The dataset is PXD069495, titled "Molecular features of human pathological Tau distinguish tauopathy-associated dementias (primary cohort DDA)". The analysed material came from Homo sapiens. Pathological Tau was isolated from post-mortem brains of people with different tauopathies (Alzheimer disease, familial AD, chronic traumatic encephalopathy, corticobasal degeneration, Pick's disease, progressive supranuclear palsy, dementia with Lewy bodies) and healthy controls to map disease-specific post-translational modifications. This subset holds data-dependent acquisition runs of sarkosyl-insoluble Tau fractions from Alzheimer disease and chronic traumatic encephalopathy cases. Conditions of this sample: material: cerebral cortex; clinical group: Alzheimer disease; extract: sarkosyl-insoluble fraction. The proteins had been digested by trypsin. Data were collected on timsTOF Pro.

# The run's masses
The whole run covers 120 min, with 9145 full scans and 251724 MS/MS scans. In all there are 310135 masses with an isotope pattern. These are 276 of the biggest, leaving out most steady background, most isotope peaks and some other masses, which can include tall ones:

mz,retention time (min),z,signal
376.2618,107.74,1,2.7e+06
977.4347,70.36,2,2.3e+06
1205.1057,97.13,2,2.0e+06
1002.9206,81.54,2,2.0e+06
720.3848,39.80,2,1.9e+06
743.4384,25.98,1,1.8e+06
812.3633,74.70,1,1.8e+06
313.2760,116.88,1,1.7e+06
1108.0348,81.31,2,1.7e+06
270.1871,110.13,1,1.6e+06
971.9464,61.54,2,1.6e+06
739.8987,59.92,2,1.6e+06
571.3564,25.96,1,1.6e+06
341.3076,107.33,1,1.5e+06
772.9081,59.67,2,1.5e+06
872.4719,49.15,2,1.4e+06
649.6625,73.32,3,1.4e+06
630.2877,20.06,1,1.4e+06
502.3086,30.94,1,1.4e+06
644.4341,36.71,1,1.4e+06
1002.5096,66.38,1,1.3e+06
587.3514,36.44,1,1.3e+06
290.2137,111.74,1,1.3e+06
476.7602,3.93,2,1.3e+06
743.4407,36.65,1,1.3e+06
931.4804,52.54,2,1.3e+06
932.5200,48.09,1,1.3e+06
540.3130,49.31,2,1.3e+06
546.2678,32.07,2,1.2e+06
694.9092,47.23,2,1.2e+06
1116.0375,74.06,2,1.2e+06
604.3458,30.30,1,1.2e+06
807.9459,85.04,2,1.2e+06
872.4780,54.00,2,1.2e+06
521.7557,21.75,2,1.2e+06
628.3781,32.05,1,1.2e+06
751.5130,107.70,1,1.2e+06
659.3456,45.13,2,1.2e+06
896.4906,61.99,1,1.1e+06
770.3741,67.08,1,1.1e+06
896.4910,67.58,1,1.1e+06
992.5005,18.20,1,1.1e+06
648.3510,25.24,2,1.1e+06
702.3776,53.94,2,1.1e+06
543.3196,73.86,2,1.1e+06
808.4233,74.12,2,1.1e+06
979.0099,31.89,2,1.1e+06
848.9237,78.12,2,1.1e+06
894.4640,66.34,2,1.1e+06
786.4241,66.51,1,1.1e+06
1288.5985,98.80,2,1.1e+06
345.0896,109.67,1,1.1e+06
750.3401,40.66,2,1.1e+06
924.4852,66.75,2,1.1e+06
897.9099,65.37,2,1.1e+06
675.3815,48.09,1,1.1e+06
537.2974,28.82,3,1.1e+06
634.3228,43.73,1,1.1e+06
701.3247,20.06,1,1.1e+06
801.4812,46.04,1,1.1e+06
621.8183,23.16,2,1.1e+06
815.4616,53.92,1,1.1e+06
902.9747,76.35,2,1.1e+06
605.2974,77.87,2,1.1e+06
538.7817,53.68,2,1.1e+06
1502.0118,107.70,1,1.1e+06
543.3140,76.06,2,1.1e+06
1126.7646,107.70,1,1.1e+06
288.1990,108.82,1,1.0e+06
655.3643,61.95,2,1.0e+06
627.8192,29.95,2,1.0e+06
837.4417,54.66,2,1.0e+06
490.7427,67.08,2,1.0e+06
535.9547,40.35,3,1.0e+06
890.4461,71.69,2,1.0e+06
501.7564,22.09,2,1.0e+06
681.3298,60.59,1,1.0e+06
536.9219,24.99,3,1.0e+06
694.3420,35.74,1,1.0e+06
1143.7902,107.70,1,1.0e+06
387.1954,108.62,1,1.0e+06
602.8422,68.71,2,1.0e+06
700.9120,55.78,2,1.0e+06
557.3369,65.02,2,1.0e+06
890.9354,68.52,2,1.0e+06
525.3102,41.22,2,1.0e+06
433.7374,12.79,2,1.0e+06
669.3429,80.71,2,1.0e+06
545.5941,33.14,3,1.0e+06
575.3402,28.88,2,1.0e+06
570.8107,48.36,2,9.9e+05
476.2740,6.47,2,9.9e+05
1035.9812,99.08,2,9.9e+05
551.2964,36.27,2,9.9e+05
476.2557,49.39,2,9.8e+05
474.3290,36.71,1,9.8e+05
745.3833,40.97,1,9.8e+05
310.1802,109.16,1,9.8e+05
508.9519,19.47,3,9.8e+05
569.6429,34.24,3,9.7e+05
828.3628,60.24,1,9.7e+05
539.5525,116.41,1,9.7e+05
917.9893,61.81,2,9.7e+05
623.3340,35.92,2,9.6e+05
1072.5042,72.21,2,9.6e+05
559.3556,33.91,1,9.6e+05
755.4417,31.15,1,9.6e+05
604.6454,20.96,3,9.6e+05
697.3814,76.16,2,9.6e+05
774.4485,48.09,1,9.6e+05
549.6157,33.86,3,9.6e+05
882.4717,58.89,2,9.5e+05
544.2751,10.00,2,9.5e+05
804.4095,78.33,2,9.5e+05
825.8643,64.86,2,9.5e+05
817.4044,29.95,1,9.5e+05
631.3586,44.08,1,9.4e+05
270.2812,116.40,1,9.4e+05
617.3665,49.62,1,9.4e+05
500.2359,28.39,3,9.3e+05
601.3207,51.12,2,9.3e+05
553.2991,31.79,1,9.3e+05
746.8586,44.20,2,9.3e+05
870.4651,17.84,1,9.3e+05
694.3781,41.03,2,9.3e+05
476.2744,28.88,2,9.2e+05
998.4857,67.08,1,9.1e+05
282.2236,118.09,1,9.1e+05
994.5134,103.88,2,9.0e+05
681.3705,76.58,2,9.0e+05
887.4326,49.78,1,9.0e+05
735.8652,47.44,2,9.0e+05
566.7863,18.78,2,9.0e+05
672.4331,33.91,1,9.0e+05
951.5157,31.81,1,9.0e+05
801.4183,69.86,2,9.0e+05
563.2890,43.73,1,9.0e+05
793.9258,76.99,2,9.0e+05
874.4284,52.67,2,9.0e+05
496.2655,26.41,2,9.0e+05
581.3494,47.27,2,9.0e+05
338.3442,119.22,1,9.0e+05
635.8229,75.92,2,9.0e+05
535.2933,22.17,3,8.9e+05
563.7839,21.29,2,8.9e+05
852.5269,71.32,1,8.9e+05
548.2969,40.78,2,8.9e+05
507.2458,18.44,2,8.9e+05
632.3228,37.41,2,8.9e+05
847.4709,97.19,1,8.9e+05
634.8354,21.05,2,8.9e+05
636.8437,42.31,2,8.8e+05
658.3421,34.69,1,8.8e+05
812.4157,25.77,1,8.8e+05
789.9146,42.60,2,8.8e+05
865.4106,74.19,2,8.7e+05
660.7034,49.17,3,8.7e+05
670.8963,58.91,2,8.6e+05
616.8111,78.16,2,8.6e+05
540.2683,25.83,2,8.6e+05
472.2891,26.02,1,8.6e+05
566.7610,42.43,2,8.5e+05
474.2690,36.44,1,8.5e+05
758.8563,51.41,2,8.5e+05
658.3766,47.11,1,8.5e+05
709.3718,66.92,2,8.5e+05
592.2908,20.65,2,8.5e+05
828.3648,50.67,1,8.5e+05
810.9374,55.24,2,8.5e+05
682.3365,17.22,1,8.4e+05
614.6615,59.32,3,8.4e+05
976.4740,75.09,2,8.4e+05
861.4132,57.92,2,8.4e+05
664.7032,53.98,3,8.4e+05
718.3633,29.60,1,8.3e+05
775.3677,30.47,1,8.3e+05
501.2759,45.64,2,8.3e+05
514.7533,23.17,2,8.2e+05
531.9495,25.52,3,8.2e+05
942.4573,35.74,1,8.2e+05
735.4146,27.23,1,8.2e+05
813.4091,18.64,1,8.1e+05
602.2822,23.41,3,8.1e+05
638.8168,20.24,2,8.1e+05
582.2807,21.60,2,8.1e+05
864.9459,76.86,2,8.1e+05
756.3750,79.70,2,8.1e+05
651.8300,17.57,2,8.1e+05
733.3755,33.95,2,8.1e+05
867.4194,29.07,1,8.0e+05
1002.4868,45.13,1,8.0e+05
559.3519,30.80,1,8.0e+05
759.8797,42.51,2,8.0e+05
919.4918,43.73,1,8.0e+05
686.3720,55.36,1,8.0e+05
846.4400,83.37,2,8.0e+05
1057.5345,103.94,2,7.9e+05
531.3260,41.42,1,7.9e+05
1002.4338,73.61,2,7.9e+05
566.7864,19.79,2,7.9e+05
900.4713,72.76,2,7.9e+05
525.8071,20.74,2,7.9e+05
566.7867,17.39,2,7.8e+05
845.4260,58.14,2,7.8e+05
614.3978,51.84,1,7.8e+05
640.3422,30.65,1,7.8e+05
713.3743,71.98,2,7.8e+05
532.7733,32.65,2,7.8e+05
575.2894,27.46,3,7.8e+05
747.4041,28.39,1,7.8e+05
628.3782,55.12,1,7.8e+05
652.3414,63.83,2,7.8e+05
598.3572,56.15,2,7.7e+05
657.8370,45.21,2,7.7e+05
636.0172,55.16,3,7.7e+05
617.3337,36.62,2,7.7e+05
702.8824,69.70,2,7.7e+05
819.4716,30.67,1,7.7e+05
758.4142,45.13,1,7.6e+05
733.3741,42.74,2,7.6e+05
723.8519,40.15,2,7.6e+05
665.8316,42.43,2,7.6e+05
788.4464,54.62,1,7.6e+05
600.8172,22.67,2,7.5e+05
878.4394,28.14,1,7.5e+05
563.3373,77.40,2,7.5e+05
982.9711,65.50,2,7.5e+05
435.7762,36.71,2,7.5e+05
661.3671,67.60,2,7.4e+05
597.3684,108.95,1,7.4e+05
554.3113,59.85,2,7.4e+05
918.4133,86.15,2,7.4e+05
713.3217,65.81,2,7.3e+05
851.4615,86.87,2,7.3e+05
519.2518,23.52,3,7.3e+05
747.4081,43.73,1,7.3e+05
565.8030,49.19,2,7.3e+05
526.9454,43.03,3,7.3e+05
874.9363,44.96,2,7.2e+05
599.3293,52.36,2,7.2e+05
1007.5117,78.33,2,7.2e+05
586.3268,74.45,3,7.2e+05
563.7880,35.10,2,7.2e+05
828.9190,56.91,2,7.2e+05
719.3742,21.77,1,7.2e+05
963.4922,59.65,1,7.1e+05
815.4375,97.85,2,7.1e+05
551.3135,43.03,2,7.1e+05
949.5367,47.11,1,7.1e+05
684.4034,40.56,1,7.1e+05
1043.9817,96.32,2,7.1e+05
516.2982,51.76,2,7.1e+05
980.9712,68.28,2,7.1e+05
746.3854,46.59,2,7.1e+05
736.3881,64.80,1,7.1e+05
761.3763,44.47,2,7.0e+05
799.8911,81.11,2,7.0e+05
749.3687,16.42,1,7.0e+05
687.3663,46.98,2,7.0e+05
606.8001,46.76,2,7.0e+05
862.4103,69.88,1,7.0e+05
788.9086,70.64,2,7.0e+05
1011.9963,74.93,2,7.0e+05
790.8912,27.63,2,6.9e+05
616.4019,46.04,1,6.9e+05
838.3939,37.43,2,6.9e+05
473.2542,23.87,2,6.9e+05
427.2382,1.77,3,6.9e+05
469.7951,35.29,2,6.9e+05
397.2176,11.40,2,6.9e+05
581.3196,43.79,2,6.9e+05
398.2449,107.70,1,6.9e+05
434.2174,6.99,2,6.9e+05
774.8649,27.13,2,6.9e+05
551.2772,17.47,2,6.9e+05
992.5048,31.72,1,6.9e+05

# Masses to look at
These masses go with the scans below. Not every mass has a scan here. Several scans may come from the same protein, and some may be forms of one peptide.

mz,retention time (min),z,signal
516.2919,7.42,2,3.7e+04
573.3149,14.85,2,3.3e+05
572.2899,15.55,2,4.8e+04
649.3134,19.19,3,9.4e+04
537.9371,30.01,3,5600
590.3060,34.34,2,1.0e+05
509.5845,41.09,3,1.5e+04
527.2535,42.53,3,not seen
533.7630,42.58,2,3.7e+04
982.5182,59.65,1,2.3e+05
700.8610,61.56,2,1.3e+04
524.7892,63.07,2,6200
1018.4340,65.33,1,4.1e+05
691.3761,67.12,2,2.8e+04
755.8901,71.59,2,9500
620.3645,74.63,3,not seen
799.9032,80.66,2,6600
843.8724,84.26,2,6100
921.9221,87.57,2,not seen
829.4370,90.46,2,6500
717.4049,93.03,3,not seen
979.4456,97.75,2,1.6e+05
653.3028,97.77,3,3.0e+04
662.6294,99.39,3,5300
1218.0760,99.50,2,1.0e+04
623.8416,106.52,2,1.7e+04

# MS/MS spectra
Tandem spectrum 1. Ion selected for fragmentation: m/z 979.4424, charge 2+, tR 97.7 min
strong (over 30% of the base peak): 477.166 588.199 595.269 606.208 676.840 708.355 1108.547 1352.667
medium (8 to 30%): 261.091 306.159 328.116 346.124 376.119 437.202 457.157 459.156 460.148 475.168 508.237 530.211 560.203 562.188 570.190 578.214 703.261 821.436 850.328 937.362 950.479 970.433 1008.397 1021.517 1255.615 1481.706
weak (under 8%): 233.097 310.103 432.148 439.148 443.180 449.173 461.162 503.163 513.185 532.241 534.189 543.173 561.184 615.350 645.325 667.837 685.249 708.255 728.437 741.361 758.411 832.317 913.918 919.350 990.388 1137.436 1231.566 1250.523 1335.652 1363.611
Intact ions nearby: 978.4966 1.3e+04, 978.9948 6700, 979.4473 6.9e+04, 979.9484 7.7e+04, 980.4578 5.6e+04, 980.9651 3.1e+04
Fragment annotation:
y2 +MR	306.159
y3 +M	437.202
y4 +A	508.237
y5 +S	595.269
y6 +L	708.355
y7 +L	821.436
y8 +E	950.479
y9 +A	1021.517
y10 +S	1108.547
y11 +F	1255.615
y12 +P	1352.667
y12 2+	676.840
y13 +E	1481.706
y13 2+	741.361
y16 2+ +EDT	913.918
b2 +ME	261.091
b3 +D	376.119
b4 +T	477.166
b5 +E	606.208
b6 +P	703.261
b7 +F	850.328
b8 +S	937.362
b9 +A	1008.397
b10 +E	1137.436
b11 +L	1250.523
b12 +L	1363.611
y12-NH3	1335.652
y12-H2O 2+	667.837
b4-H2O	459.156
b5-H2O	588.199
b6-H2O	685.249
b7-H2O	832.317
b8-H2O	919.350
b9-H2O	990.388
a2	233.097
a4	449.173
a5	578.214
precursor-H2O 2+	970.433
int EDT-H2O	328.116
int EDT	346.124
int DTEP	443.180
int EDTE	475.168
int PFSAE	532.241
int PFSAEL	645.325
Candidate peptides:
* MEDTEPFSAELLSAMMR - very strong

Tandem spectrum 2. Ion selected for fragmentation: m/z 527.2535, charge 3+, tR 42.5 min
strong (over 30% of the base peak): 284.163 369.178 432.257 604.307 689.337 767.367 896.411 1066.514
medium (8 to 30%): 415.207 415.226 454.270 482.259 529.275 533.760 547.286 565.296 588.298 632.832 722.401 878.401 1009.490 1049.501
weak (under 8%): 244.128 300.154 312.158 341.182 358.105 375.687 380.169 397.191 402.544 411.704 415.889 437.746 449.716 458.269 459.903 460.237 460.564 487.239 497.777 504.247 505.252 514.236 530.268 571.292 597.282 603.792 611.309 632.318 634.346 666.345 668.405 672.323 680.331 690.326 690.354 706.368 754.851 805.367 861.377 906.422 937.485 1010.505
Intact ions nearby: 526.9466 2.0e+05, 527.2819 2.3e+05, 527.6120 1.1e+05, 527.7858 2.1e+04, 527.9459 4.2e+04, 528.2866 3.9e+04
Fragment annotation:
y3 +KER	432.257
y4 +D	547.286
y5 +G	604.307
y6 +Y	767.367
y7 +E	896.411
y8 +I	1009.490
y8 2+	505.252
y9 +G	1066.514
y9 2+	533.760
y12 2+ +DT[-18.0106]L	689.337
y13 2+ +M	754.851
b5	514.236
y3-NH3	415.226
y4-H2O	529.275
y7-H2O	878.401
y9-NH3	1049.501
y12-H2O 2+	680.331
int DK	244.128
int GIE	300.154
int DT[-18.0106]L	312.158
int DT[-18.0106]LG	369.178
Candidate peptides:
* AMDT[-18.0106]LGIEYGDKER - weak
* AMD[-18.0106]TLGIEYGDKER - very weak
Too few site-determining ions to place the modification firmly.

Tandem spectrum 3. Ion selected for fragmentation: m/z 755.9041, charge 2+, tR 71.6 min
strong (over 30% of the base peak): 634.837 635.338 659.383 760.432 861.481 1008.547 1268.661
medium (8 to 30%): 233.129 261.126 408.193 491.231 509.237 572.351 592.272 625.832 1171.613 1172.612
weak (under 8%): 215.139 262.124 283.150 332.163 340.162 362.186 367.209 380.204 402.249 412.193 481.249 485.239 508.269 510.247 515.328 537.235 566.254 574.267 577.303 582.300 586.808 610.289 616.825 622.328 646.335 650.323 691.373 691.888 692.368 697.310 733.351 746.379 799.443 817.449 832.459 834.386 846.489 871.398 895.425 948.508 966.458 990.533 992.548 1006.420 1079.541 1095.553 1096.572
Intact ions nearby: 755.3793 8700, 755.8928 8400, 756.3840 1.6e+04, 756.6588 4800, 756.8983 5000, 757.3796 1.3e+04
Fragment annotation:
y3 +QVR	402.249
y4 +I	515.328
y5 +G	572.351
y6 +S	659.383
y7 +T	760.432
y8 +T	861.481
y9 +F	1008.547
y10 +Y	1171.613
y11 +P	1268.661
y11 2+	634.837
y12 2+ +I	691.373
b5	650.323
y9-H2O	990.533
y10-H2O 2+	577.303
y11-H2O 2+	625.832
b4-H2O	485.239
b6-H2O	733.351
a2	215.139
a5	622.328
int PY-CO	233.129
int PY	261.126
int PYF	408.193
int PYFT	509.237
int PYFTT	610.289
y11 2+ isotope	635.338
y10 isotope	1172.612
Candidate peptides:
* EIPYFTTSGIQVR - very strong

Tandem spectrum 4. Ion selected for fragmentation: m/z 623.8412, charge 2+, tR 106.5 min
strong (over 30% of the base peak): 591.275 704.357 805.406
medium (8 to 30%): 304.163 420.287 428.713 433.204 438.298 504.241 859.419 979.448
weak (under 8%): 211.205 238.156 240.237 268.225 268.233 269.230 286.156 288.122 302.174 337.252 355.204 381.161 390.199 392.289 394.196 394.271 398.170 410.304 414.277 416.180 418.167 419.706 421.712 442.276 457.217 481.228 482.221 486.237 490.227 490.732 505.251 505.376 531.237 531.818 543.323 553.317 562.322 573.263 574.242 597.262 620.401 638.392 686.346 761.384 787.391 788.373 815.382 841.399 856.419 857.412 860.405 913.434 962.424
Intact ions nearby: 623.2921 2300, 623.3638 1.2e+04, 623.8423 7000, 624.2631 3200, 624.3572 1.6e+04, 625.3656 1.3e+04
Fragment annotation:
y2 +ER	304.163
y3 +E	433.204
y4 +A	504.241
y5 +S	591.275
y6 +L	704.357
y7 +T	805.406
y8 +C[+71.0371]	979.448
y8 2+	490.227
b1 +[+210.1984]-G	268.225
b2 +C[+71.0371]	442.276
b3 +T	543.323
y2-H2O	286.156
y3-NH3	416.180
y4-H2O	486.237
y5-H2O	573.263
y5-NH3	574.242
y6-H2O	686.346
y7-H2O	787.391
y7-NH3	788.373
y7-H2O 2+	394.196
y8-NH3	962.424
y8-H2O 2+	481.228
b4-H2O	638.392
a1	240.237
a2	414.277
int TLS	302.174
y8 2+ isotope	490.732
Candidate peptides:
* [+210.1984]-GC[+71.0371]TLSAEER - strong

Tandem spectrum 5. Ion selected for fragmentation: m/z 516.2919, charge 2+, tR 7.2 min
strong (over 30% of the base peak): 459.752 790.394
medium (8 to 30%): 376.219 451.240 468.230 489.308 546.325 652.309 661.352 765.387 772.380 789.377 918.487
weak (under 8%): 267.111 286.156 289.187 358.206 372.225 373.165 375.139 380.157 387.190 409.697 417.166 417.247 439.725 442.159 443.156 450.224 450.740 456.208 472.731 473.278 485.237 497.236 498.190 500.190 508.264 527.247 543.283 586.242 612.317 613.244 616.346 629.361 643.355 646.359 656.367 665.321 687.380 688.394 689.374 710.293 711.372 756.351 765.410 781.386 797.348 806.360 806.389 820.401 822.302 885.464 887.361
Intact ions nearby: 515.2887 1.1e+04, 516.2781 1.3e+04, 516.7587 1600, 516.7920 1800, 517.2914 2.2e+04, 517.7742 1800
Fragment annotation:
y3 +AAK	289.187
y4 +S	376.219
y5 +I	489.308
y6 +G	546.325
y7 +D	661.352
y8 +E	790.394
y9 +K	918.487
y9 2+	459.752
b5	543.283
b6 +I	656.367
b9 +SAA	885.464
y4-H2O	358.206
y8-H2O	772.380
y8-NH3 2+	387.190
y9-H2O 2+	450.740
y9-NH3 2+	451.240
Candidate peptides:
* LKEDGISAAK - very strong

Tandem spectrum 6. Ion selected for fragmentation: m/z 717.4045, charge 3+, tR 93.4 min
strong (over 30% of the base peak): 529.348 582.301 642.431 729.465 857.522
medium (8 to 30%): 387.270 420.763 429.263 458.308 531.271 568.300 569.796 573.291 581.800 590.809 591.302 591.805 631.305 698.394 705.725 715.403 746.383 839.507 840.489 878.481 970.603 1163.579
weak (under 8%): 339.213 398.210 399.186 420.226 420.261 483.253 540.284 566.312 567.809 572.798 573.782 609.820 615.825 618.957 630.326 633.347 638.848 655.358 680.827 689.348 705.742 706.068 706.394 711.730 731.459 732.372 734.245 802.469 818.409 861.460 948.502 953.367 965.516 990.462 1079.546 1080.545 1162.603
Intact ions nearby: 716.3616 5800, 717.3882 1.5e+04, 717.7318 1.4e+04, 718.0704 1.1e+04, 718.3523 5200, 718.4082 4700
Fragment annotation:
y3 +IVR	387.270
y4 +A	458.308
y5 +A	529.348
y6 +L	642.431
y7 +S	729.465
y8 +Q	857.522
y8 2+	429.263
y9 +I	970.603
b3 +QYK	420.226
b6 +PVV	715.403
b7 +Y	878.481
b8 +S	965.516
b8 2+	483.253
b9 +N	1079.546
b9 2+	540.284
b10 2+ +T	590.809
y8-H2O	839.507
y8-NH3	840.489
y8-H2O 2+	420.261
b6-NH3	698.394
b7-NH3	861.460
b9-H2O 2+	531.271
b10-H2O	1162.603
b10-NH3	1163.579
b10-H2O 2+	581.800
b10-NH3 2+	582.301
b13-NH3 2+	746.383
precursor-NH3 3+	711.730
Candidate peptides:
* QYKPVVYSNTIQSLAAIVR - very strong

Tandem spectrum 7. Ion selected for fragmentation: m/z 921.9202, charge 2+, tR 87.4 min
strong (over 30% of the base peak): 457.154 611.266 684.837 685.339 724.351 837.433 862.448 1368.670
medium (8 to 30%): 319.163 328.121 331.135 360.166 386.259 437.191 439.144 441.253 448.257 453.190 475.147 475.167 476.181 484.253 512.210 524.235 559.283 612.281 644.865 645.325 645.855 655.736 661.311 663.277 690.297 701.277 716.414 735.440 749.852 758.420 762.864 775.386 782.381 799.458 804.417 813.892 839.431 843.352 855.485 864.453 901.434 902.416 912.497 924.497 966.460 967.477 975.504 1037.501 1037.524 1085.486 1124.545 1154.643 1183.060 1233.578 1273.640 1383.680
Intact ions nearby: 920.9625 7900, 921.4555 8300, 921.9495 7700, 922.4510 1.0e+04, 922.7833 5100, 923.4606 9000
Fragment annotation:
y3 +MM[+15.9949]R	453.190
y4 +A	524.235
y5 +S	611.266
y6 +L	724.351
y7 +L	837.433
y8 +E	966.460
y9 +A	1037.501
y10 +S	1124.545
y12 +PF	1368.670
y12 2+	684.837
b4	475.167
b4-H2O	457.154
b6-H2O	701.277
int PFSAEL	645.325
Candidate peptides:
* EDTEPFSAELLSAMM[+15.9949]R - weak
* EDTEPFSAELLSAM[+15.9949]MR - weak
Too few site-determining ions to place the modification firmly.

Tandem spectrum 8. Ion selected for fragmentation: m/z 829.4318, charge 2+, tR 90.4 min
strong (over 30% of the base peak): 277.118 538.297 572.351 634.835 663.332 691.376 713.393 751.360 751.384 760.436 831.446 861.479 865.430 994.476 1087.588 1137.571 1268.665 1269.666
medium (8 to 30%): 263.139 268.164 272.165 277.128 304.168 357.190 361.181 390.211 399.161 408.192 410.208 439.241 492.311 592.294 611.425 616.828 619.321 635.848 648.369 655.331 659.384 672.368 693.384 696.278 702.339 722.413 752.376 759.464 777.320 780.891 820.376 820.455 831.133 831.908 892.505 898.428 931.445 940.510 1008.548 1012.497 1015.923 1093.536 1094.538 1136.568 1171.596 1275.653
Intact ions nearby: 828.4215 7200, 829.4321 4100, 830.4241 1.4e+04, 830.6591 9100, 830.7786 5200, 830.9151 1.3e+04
Relative to scan 3, this peptide measures about 147.06 Da heavier. Shared peaks include that scan's y5, y6, y7, y8, y9, y11, y11 2+ and y12 2+.
Fragment annotation:
y5	572.351
y6 +S	659.384
y7 +T	760.436
y8 +T	861.479
y9 +F	1008.548
y11 +PY	1268.665
y11 2+	634.835
y12 2+ +I	691.376
b2 +FE	277.118
b7	898.428
int PYF	408.192
Candidate peptides:
* FEIPYFTTSGIQVR - very strong
Looks chimeric with: VGVFYVENPFFGQR, 2+, precursor 829.93. Ions: y6 751.384, y7 865.430, y8 994.476, y9 1093.536

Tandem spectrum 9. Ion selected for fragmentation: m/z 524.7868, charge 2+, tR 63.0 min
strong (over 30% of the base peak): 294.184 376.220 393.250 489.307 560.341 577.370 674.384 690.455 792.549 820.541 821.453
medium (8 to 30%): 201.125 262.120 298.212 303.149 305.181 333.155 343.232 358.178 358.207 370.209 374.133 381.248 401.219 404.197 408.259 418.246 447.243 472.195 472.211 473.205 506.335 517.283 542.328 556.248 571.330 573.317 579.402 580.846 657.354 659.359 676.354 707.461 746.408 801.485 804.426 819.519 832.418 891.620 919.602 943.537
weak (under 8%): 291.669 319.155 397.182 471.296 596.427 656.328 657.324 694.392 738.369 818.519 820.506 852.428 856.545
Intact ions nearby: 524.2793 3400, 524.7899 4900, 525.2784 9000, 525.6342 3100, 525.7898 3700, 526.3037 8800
Fragment annotation:
y2 +FK	294.184
y3 +V	393.250
y4 +I	506.335
y5 +A	577.370
y6 +I	690.455
y7 +Q	818.519
b4	472.211
b6 +AI	656.328
y3-NH3	376.220
y4-NH3	489.307
y5-NH3	560.341
y7-NH3	801.485
b7-NH3	738.369
int IAI	298.212
Candidate peptides:
* DDQIAIVFK - very strong

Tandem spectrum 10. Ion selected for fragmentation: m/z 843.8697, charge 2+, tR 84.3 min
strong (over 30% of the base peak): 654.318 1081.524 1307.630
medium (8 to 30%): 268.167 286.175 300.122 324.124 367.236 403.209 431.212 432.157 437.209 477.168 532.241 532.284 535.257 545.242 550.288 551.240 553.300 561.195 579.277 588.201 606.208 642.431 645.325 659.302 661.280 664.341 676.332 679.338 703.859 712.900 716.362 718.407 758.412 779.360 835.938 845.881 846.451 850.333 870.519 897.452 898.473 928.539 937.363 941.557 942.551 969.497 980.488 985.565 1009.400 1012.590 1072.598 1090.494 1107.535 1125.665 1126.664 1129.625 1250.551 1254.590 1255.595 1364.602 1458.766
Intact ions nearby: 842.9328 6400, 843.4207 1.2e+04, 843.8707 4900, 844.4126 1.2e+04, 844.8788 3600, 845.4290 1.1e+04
Compared with scan 1, the neutral mass is about 271.15 Da lighter. The peaks in common include that scan's b4, b5, b7 and b8. Shifted by that mass: that scan's y5 to 324.124 (y3 here), y6 to 437.209 (y4 here), y7 to 550.288 (y5 here), y8 to 679.338 (y6 here), y12 to 1081.524 (y10 here).
Fragment annotation:
y3 +SAM[+15.9949]	324.124
y4 +L	437.209
y5 +L	550.288
y6 +E	679.338
y10	1081.524
b4	477.168
b5 +E	606.208
b7 +PF	850.333
b8 +S	937.363
y5-H2O	532.284
b5-H2O	588.201
int PFSAE	532.241
int PFSAEL	645.325
Candidate peptides:
* MEDTEPFSAELLSAM[+15.9949] - very strong

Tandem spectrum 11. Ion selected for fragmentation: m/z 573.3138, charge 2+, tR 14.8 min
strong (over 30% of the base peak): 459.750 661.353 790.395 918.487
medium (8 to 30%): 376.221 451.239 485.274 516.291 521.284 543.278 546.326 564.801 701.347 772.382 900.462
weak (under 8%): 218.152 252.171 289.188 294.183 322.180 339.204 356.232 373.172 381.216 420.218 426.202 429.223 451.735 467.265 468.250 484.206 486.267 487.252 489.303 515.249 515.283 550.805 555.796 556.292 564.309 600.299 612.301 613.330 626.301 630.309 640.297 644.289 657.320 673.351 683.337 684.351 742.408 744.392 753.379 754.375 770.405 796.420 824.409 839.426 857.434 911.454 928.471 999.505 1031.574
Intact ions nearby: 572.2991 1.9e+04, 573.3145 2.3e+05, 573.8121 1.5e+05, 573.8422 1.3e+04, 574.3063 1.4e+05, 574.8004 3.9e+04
Relative to scan 5, this peptide measures about 114.04 Da heavier. Shared peaks include that scan's y3, y4, y5, y6, y7, y8, y9 and y9 2+. Moved by the same mass: scan 5's b5 to 657.320 (b6 here), b6 to 770.405 (b7 here), b9 to 999.505 (b10 here).
Fragment annotation:
y2 +AK	218.152
y3 +A	289.188
y4 +S	376.221
y5 +I	489.303
y6 +G	546.326
y7 +D	661.353
y8 +E	790.395
y9 +K	918.487
y9 2+	459.750
y10 +L	1031.574
y10 2+	516.291
b3 +NLK	356.232
b4 +E	485.274
b5 +D	600.299
b6 +G	657.320
b7 +I	770.405
b8 +S	857.434
b8 2+	429.223
b9 +A	928.471
b10 +A	999.505
y8-H2O	772.382
y9-NH3 2+	451.239
b3-NH3	339.204
b4-H2O	467.265
b4-NH3	468.250
b6-NH3	640.297
b7-NH3	753.379
b8-H2O	839.426
b8-H2O 2+	420.218
b9-NH3	911.454
a7	742.408
precursor-H2O 2+	564.309
precursor-NH3 2+	564.801
int KED	373.172
Candidate peptides:
* NLKEDGISAAK - very strong

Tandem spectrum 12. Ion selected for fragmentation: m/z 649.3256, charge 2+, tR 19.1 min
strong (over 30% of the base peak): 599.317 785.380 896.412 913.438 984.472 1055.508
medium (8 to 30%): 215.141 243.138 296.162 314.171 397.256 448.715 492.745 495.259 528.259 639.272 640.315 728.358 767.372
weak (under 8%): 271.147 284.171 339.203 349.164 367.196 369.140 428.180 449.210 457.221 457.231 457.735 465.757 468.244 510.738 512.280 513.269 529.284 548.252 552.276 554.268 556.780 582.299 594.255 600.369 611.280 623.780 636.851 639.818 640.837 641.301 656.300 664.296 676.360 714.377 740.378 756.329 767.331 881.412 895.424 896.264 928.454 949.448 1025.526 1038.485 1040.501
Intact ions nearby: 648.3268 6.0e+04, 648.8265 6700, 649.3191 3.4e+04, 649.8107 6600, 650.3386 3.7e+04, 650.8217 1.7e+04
Fragment annotation:
y2 +HK	284.171
y3 +L	397.256
y4 +D	512.280
y5 +S	599.317
y6 +E	728.358
y7 +G	785.380
y8 +Q	913.438
y8 2+	457.221
y9 +A	984.472
y9 2+	492.745
y10 +A	1055.508
y10 2+	528.259
b2 +EL	243.138
b3 +A	314.171
b5 +AQ	513.269
y5-NH3	582.299
y7-H2O	767.372
y8-H2O	895.424
y8-NH3	896.412
y8-NH3 2+	448.715
y10-NH3	1038.485
b3-H2O	296.162
b4-H2O	367.196
b5-H2O	495.259
b6-H2O	552.276
a2	215.141
precursor-H2O 2+	640.315
Candidate peptides:
* ELAAQGESDLHK - very strong

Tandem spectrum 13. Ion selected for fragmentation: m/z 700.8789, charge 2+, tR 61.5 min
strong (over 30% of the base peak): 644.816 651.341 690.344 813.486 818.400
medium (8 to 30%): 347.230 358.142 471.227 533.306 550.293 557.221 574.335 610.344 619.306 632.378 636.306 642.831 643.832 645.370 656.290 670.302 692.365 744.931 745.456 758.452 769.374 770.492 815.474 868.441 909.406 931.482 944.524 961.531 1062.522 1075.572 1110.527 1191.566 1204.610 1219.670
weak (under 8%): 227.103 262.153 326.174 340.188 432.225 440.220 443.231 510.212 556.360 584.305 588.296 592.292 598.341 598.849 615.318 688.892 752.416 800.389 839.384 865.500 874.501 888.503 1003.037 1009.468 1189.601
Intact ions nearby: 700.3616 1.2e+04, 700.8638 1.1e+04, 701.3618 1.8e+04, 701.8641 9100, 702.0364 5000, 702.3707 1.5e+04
Fragment annotation:
y3 +SIK	347.230
y4 +W	533.306
y5 +V	632.378
y6 +I	745.456
y7 +E	874.501
y8 +S	961.531
y9 +N	1075.572
y10 +E	1204.610
y11 2+ +P	651.341
b3 +VPE	326.174
b4 +N	440.220
b6 +SE	656.290
b7 +I	769.374
b8 +V	868.441
y8-NH3	944.524
y11-NH3 2+	642.831
b5-NH3	510.212
precursor-NH3 2+	692.365
int PENSE	557.221
int PENSEI	670.302
Candidate peptides:
* VPENSEIVWSIK - very strong

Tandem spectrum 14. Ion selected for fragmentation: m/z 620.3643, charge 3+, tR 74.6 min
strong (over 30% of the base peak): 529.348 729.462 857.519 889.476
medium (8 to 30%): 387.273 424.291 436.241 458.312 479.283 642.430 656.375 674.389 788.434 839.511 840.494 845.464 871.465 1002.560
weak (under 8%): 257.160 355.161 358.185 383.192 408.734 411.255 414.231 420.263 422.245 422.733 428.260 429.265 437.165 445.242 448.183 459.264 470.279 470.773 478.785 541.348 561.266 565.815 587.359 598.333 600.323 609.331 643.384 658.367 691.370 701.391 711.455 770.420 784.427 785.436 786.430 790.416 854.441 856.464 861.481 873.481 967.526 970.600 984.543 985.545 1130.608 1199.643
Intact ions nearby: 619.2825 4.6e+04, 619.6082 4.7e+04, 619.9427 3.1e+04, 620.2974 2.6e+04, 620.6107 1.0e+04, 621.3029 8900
Relative to scan 6, the neutral mass is about 291.12 Da lighter. Recurring here: that scan's y3, y4, y5, y6, y7, y8, y8 2+ and y9. Shifted by that mass, divided by the ion's charge: that scan's b6 to 424.291 (b4 here), b7 to 587.359 (b5 here), b8 to 674.389 (b6 here), b9 to 788.434 (b7 here), b10 2+ to 445.242 (b8 2+ here).
Fragment annotation:
y3 +IVR	387.273
y4 +A	458.312
y5 +A	529.348
y6 +L	642.430
y7 +S	729.462
y8 +Q	857.519
y8 2+	429.265
y9 +I	970.600
b4	424.291
b5 +Y	587.359
b6 +S	674.389
b7 +N	788.434
b8 +T	889.476
b8 2+	445.242
b9 +I	1002.560
b10 +Q	1130.608
b10 2+	565.815
b11 2+ +S	609.331
b13 2+ +LA	701.391
y2-NH3	257.160
y7-H2O	711.455
y8-H2O	839.511
y8-NH3	840.494
y8-H2O 2+	420.263
b6-H2O	656.375
b7-H2O	770.420
b8-H2O	871.465
b8-H2O 2+	436.241
b9-H2O	984.543
b9-NH3	985.545
b11-H2O	1199.643
b11-H2O 2+	600.323
a8	861.481
int PVVY	459.264
Candidate peptides:
* KPVVYSNTIQSLAAIVR - very strong

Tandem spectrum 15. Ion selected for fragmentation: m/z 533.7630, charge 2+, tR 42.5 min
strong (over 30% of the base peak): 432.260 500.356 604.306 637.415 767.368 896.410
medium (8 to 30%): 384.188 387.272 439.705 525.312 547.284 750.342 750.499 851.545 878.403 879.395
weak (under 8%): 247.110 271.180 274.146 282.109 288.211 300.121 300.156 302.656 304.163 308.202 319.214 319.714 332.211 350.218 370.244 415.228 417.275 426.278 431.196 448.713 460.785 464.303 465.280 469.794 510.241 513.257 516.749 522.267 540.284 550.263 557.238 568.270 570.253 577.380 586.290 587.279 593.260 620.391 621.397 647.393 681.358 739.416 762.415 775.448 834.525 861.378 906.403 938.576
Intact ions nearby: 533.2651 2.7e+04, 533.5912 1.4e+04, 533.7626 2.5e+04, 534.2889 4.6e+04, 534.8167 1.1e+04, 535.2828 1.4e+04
Fragment annotation:
y2 +ER	304.163
y3 +K	432.260
y4 +D	547.284
y4 2+	274.146
y5 +G	604.306
y5 2+	302.656
y6 +Y	767.368
y6 2+	384.188
y7 +E	896.410
y7 2+	448.713
b3 +GIE	300.156
y3-NH3	415.228
y5-H2O	586.290
y5-NH3	587.279
y6-NH3	750.342
y7-H2O	878.403
y7-NH3	879.395
y7-H2O 2+	439.705
Candidate peptides:
* GIEYGDKER - very strong

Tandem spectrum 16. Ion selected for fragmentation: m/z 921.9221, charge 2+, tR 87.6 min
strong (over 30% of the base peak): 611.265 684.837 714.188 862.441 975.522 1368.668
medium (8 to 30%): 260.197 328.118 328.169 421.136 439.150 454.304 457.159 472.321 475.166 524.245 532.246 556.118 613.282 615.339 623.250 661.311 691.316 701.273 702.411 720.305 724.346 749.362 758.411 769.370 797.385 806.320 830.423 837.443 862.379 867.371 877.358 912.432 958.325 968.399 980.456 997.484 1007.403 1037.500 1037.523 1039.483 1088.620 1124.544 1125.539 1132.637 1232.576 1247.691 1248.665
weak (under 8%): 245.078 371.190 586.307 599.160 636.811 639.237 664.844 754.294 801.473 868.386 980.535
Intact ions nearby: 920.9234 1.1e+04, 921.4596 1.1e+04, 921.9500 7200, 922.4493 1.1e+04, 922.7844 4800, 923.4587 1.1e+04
Fragment annotation:
y5	611.265
y6 +L	724.346
y7 +L	837.443
y9 +AE	1037.523
y10 +S	1124.544
y12 +PF	1368.668
y12 2+	684.837
y13 2+ +E	749.362
b2 +ED	245.078
b4 +TE	475.166
b7 +PFS	806.320
b8 +A	877.358
b11 +ELL	1232.576
b3-H2O	328.118
b4-H2O	457.159
b6-H2O	701.273
Candidate peptides:
* EDTEPFSAELLSAM[+15.9949]MR - weak
* EDTEPFSAELLSAMM[+15.9949]R - weak
Too few site-determining ions to place the modification firmly.

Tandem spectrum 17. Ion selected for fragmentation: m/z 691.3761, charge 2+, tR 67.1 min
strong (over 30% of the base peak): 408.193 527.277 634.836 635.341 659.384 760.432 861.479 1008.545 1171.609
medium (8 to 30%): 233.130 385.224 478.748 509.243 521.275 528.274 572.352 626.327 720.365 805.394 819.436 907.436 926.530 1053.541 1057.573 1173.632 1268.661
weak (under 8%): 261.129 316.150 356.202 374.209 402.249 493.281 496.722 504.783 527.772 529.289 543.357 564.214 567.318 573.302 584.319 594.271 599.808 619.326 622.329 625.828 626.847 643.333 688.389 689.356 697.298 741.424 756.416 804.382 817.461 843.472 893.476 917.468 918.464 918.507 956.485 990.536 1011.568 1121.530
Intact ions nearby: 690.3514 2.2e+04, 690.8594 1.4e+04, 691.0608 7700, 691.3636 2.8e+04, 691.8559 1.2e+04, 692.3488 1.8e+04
Against scan 3, the neutral mass is about 129.06 Da lighter. Shared peaks include that scan's y5, y6, y7, y8, y9, y10, y11 and y11 2+. Shifted by that mass: scan 3's b5 to 521.275 (b4 here).
Fragment annotation:
y3 +QVR	402.249
y5 +GI	572.352
y6 +S	659.384
y7 +T	760.432
y8 +T	861.479
y9 +F	1008.545
y9 2+	504.783
y10 +Y	1171.609
y11 +P	1268.661
y11 2+	634.836
b3 +IPY	374.209
b4 +F	521.275
b5 +T	622.329
y3-NH3	385.224
y8-H2O	843.472
y9-H2O	990.536
y11-H2O 2+	625.828
y11-NH3 2+	626.327
b3-H2O	356.202
a4	493.281
int PYF	408.193
int PYFT	509.243
y11 2+ isotope	635.341
Candidate peptides:
* IPYFTTSGIQVR - very strong

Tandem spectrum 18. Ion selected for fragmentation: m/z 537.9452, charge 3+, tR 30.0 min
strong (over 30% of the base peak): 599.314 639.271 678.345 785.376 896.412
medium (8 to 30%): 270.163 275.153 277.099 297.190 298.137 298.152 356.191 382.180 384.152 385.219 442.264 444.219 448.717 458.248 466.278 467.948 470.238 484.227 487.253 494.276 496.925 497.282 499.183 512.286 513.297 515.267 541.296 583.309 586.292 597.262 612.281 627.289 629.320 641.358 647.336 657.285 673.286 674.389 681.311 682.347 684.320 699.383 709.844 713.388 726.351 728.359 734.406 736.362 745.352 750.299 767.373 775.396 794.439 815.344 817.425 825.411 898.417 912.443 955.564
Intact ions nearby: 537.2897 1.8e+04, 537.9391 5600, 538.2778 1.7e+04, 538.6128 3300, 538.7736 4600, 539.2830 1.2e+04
Relative to scan 12, this peptide measures about 314.18 Da heavier. Shared peaks include that scan's y4, y5, y6 and y7.
Fragment annotation:
y4	512.286
y5 +S	599.314
y6 +E	728.359
y7 +G	785.376
b3 +WKE	444.219
b6 +LAA	699.383
y4-H2O	494.276
y7-H2O	767.373
y8-NH3	896.412
y8-NH3 2+	448.717
y9-NH3 2+	484.227
b2-NH3	298.152
b6-NH3	682.347
int KELA	442.264
Candidate peptides:
* WKELAAQGESDLHK - strong

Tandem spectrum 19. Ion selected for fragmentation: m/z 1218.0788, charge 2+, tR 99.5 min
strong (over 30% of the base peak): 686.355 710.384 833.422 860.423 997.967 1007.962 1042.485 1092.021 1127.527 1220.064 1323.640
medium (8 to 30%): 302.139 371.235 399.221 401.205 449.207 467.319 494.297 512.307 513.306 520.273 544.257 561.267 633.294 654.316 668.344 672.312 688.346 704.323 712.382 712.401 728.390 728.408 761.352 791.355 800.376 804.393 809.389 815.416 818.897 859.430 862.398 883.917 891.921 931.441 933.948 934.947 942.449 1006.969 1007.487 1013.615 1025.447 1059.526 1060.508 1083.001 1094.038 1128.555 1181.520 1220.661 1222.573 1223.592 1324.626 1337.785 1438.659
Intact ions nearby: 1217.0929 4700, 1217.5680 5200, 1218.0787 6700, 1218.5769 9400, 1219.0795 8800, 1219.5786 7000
Fragment annotation:
y7	800.376
b4	399.221
b5 +I	512.307
b6 +C[+71.0371]	686.355
b7 +F	833.422
b9 +PE	1059.526
b10 +Y	1222.573
b11 +T	1323.640
b5-H2O	494.297
b6-H2O	668.344
b7-H2O	815.416
int TEAV	401.205
Candidate peptides:
* SPLTIC[+71.0371]FPEYTGPSAFTEAVAY - strong

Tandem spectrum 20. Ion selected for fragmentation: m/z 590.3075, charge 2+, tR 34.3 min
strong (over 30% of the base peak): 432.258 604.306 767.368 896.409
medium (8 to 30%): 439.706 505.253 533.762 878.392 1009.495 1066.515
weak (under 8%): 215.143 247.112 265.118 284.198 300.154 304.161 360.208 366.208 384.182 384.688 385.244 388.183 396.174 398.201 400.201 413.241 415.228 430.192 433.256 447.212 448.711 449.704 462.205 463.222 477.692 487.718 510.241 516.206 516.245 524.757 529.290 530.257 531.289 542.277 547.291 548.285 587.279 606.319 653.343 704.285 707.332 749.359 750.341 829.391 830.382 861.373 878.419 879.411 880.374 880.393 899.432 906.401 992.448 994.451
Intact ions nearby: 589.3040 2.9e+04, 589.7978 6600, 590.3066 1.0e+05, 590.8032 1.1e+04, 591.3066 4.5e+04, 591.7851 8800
Against scan 15, this peptide measures about 113.09 Da heavier. Shared peaks include scan 15's y2, y3, y4, y5, y6, y6 2+, y7 and y7 2+. Shifted by that mass: scan 15's b3 to 413.241 (b4 here).
Fragment annotation:
y2 +ER	304.161
y3 +K	432.258
y4 +D	547.291
y5 +G	604.306
y6 +Y	767.368
y6 2+	384.182
y7 +E	896.409
y7 2+	448.711
y8 +I	1009.495
y8 2+	505.253
y9 +G	1066.515
y9 2+	533.762
b3 +LGI	284.198
b4 +E	413.241
y3-NH3	415.228
y4-NH3	530.257
y5-NH3	587.279
y6-H2O	749.359
y6-NH3	750.341
y7-H2O	878.392
y7-H2O 2+	439.706
y9-H2O 2+	524.757
a4	385.244
int GIE	300.154
int GDKE	430.192
int GIEY	463.222
Candidate peptides:
* LGIEYGDKER - very strong

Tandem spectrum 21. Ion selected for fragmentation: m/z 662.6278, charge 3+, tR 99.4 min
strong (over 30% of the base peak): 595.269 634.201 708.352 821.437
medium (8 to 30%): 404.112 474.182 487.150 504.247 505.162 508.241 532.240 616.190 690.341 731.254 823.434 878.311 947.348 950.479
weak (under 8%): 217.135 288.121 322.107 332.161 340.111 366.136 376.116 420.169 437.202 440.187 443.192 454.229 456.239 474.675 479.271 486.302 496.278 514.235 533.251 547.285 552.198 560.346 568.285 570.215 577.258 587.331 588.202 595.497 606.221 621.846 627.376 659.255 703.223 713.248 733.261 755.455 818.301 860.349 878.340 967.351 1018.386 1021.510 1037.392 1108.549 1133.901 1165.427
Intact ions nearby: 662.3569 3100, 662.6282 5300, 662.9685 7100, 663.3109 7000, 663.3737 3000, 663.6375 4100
Against scan 1, this peptide measures about 27.99 Da heavier. The peaks in common include that scan's y3, y4, y5, y6, y7, y8, y9 and y10. Moved by the same mass: that scan's b3 to 404.112, b4 to 505.162, b5 to 634.201, b6 to 731.254, b10 to 1165.427.
Fragment annotation:
y3 +MMR	437.202
y4 +A	508.241
y5 +S	595.269
y6 +L	708.352
y7 +L	821.437
y8 +E	950.479
y9 +A	1021.510
y10 +S	1108.549
b3 +[+27.9949]-MED	404.112
b4 +T	505.162
b5 +E	634.201
b6 +P	731.254
b10	1165.427
y3-NH3	420.169
y5-H2O	577.258
y6-H2O	690.341
b4-H2O	487.150
b5-H2O	616.190
b6-H2O	713.248
b8-H2O	947.348
b9-H2O	1018.386
a3	376.116
int PFS	332.161
int PFSAE	532.240
Candidate peptides:
* [+27.9949]-MEDTEPFSAELLSAMMR - strong

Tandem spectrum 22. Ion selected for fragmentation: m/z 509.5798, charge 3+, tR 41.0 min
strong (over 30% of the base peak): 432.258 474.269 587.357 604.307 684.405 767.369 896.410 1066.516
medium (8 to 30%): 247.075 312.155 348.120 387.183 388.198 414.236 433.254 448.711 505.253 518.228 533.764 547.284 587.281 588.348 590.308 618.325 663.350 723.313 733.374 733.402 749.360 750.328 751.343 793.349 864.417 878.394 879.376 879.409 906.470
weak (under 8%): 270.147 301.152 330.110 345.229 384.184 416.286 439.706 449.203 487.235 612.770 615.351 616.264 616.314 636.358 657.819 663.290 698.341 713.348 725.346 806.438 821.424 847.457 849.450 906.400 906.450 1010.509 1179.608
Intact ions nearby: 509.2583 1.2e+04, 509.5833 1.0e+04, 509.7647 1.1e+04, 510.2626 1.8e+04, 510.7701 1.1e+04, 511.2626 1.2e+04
Against scan 20, the neutral mass is about 347.12 Da heavier. Shared peaks include that scan's y5, y6, y6 2+, y7, y7 2+, y8 2+, y9 and y9 2+.
Fragment annotation:
y3 +KER	432.258
y4 +D	547.284
y5 +G	604.307
y6 +Y	767.369
y6 2+	384.184
y7 +E	896.410
y7 2+	448.711
y8 2+ +I	505.253
y9 +G	1066.516
y9 2+	533.764
y10 +L	1179.608
y10 2+	590.308
y12 2+ +DT	698.341
b2 +MD	247.075
b3 +T	348.120
b5 +LG	518.228
y5-NH3	587.281
y6-H2O	749.360
y7-H2O	878.394
y7-NH3	879.376
y7-H2O 2+	439.706
b3-H2O	330.110
int GDK	301.152
Candidate peptides:
* MDTLGIEYGDKER - very strong

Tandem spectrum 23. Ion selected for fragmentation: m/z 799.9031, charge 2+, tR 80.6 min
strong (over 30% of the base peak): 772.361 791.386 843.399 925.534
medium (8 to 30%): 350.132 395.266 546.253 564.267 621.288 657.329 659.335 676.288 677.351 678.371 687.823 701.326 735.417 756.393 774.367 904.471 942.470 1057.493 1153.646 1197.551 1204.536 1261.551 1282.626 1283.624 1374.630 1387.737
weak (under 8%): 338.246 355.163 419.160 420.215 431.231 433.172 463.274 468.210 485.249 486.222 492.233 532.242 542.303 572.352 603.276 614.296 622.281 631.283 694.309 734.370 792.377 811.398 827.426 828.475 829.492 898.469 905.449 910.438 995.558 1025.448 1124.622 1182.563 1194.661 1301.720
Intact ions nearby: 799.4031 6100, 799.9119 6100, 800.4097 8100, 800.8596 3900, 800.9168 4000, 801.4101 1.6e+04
Fragment annotation:
y3 +FYR	485.249
y4 +E	614.296
y5 +S	701.326
y6 +A	772.361
y7 +A	843.399
y8 +V	942.470
y9 +D	1057.493
y10 +M[+15.9949]	1204.536
y11 +G	1261.551
y11 2+	631.283
y12 +I	1374.630
y12 2+	687.823
b3 +[+26.0157]-VVI	338.246
b4 +G	395.266
b5 +M[+15.9949]	542.303
b6 +D	657.329
b7 +V	756.393
b8 +A	827.426
b9 +A	898.469
y11-CH4SO	1197.551
y11-H2O 2+	622.281
precursor-NH3 2+	791.386
int GM[+15.9949]DV	419.160
Candidate peptides:
* [+26.0157]-VVIGM[+15.9949]DVAASEFYR - strong

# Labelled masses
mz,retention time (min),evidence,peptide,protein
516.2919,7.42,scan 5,LKEDGISAAK,GNAO1
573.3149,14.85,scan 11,NLKEDGISAAK,GNAO1
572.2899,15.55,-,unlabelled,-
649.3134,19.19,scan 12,ELAAQGESDLHK,PDE1A
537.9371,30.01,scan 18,WKELAAQGESDLHK,PDE1A
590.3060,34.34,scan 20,LGIEYGDKER,GNAO1
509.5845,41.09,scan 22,MDTLGIEYGDKER,GNAO1
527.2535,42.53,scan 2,AMDT[-18.0106]LGIEYGDKER (site uncertain),GNAO1
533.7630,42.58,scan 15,GIEYGDKER,GNAO1
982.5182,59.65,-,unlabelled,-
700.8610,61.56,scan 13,VPENSEIVWSIK,AP1M1
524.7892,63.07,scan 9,DDQIAIVFK,PTPA
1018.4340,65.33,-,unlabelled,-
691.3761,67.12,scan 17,IPYFTTSGIQVR,AP1M1
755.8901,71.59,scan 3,EIPYFTTSGIQVR,AP1M1
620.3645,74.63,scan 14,KPVVYSNTIQSLAAIVR,GNAO1
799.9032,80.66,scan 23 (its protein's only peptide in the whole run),[+26.0157]-VVIGM[+15.9949]DVAASEFYR,ENO3 (rests on one peptide)
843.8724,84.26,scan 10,MEDTEPFSAELLSAM[+15.9949],GNAO1
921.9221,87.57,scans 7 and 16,EDTEPFSAELLSAM[+15.9949]MR (site uncertain),GNAO1
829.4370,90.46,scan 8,FEIPYFTTSGIQVR,AP1M1
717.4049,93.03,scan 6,QYKPVVYSNTIQSLAAIVR,GNAO1
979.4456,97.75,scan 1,MEDTEPFSAELLSAMMR,GNAO1
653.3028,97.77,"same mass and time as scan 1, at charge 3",MEDTEPFSAELLSAMMR,GNAO1
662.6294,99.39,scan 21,[+27.9949]-MEDTEPFSAELLSAMMR,GNAO1
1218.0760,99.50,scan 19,SPLTIC[+71.0371]FPEYTGPSAFTEAVAY,a variant or close relative of GNAO1
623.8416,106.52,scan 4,[+210.1984]-GC[+71.0371]TLSAEER,GNAO1

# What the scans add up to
- Scans 1, 2, 4, 5, 6, 7, 10, 11, 14, 15, 16, 19, 20, 21 and 22: 13 peptides of Guanine nucleotide-binding protein G(o) subunit alpha (GNAO1, P09471) or of its close relatives.
- Scans 3, 8, 13 and 17: 4 peptides of AP-1 complex subunit mu-1 (AP1M1, Q9BXS5). These scans cover residues 335-346 and 380-393 of its 423 residues.
- Scans 12 and 18: 2 peptides of Isoform 4 of Dual specificity calcium/calmodulin-dependent 3',5'-cyclic nucleotide phosphodiesterase 1A (PDE1A, P54750-4). These scans cover residues 515-528 of its 545 residues.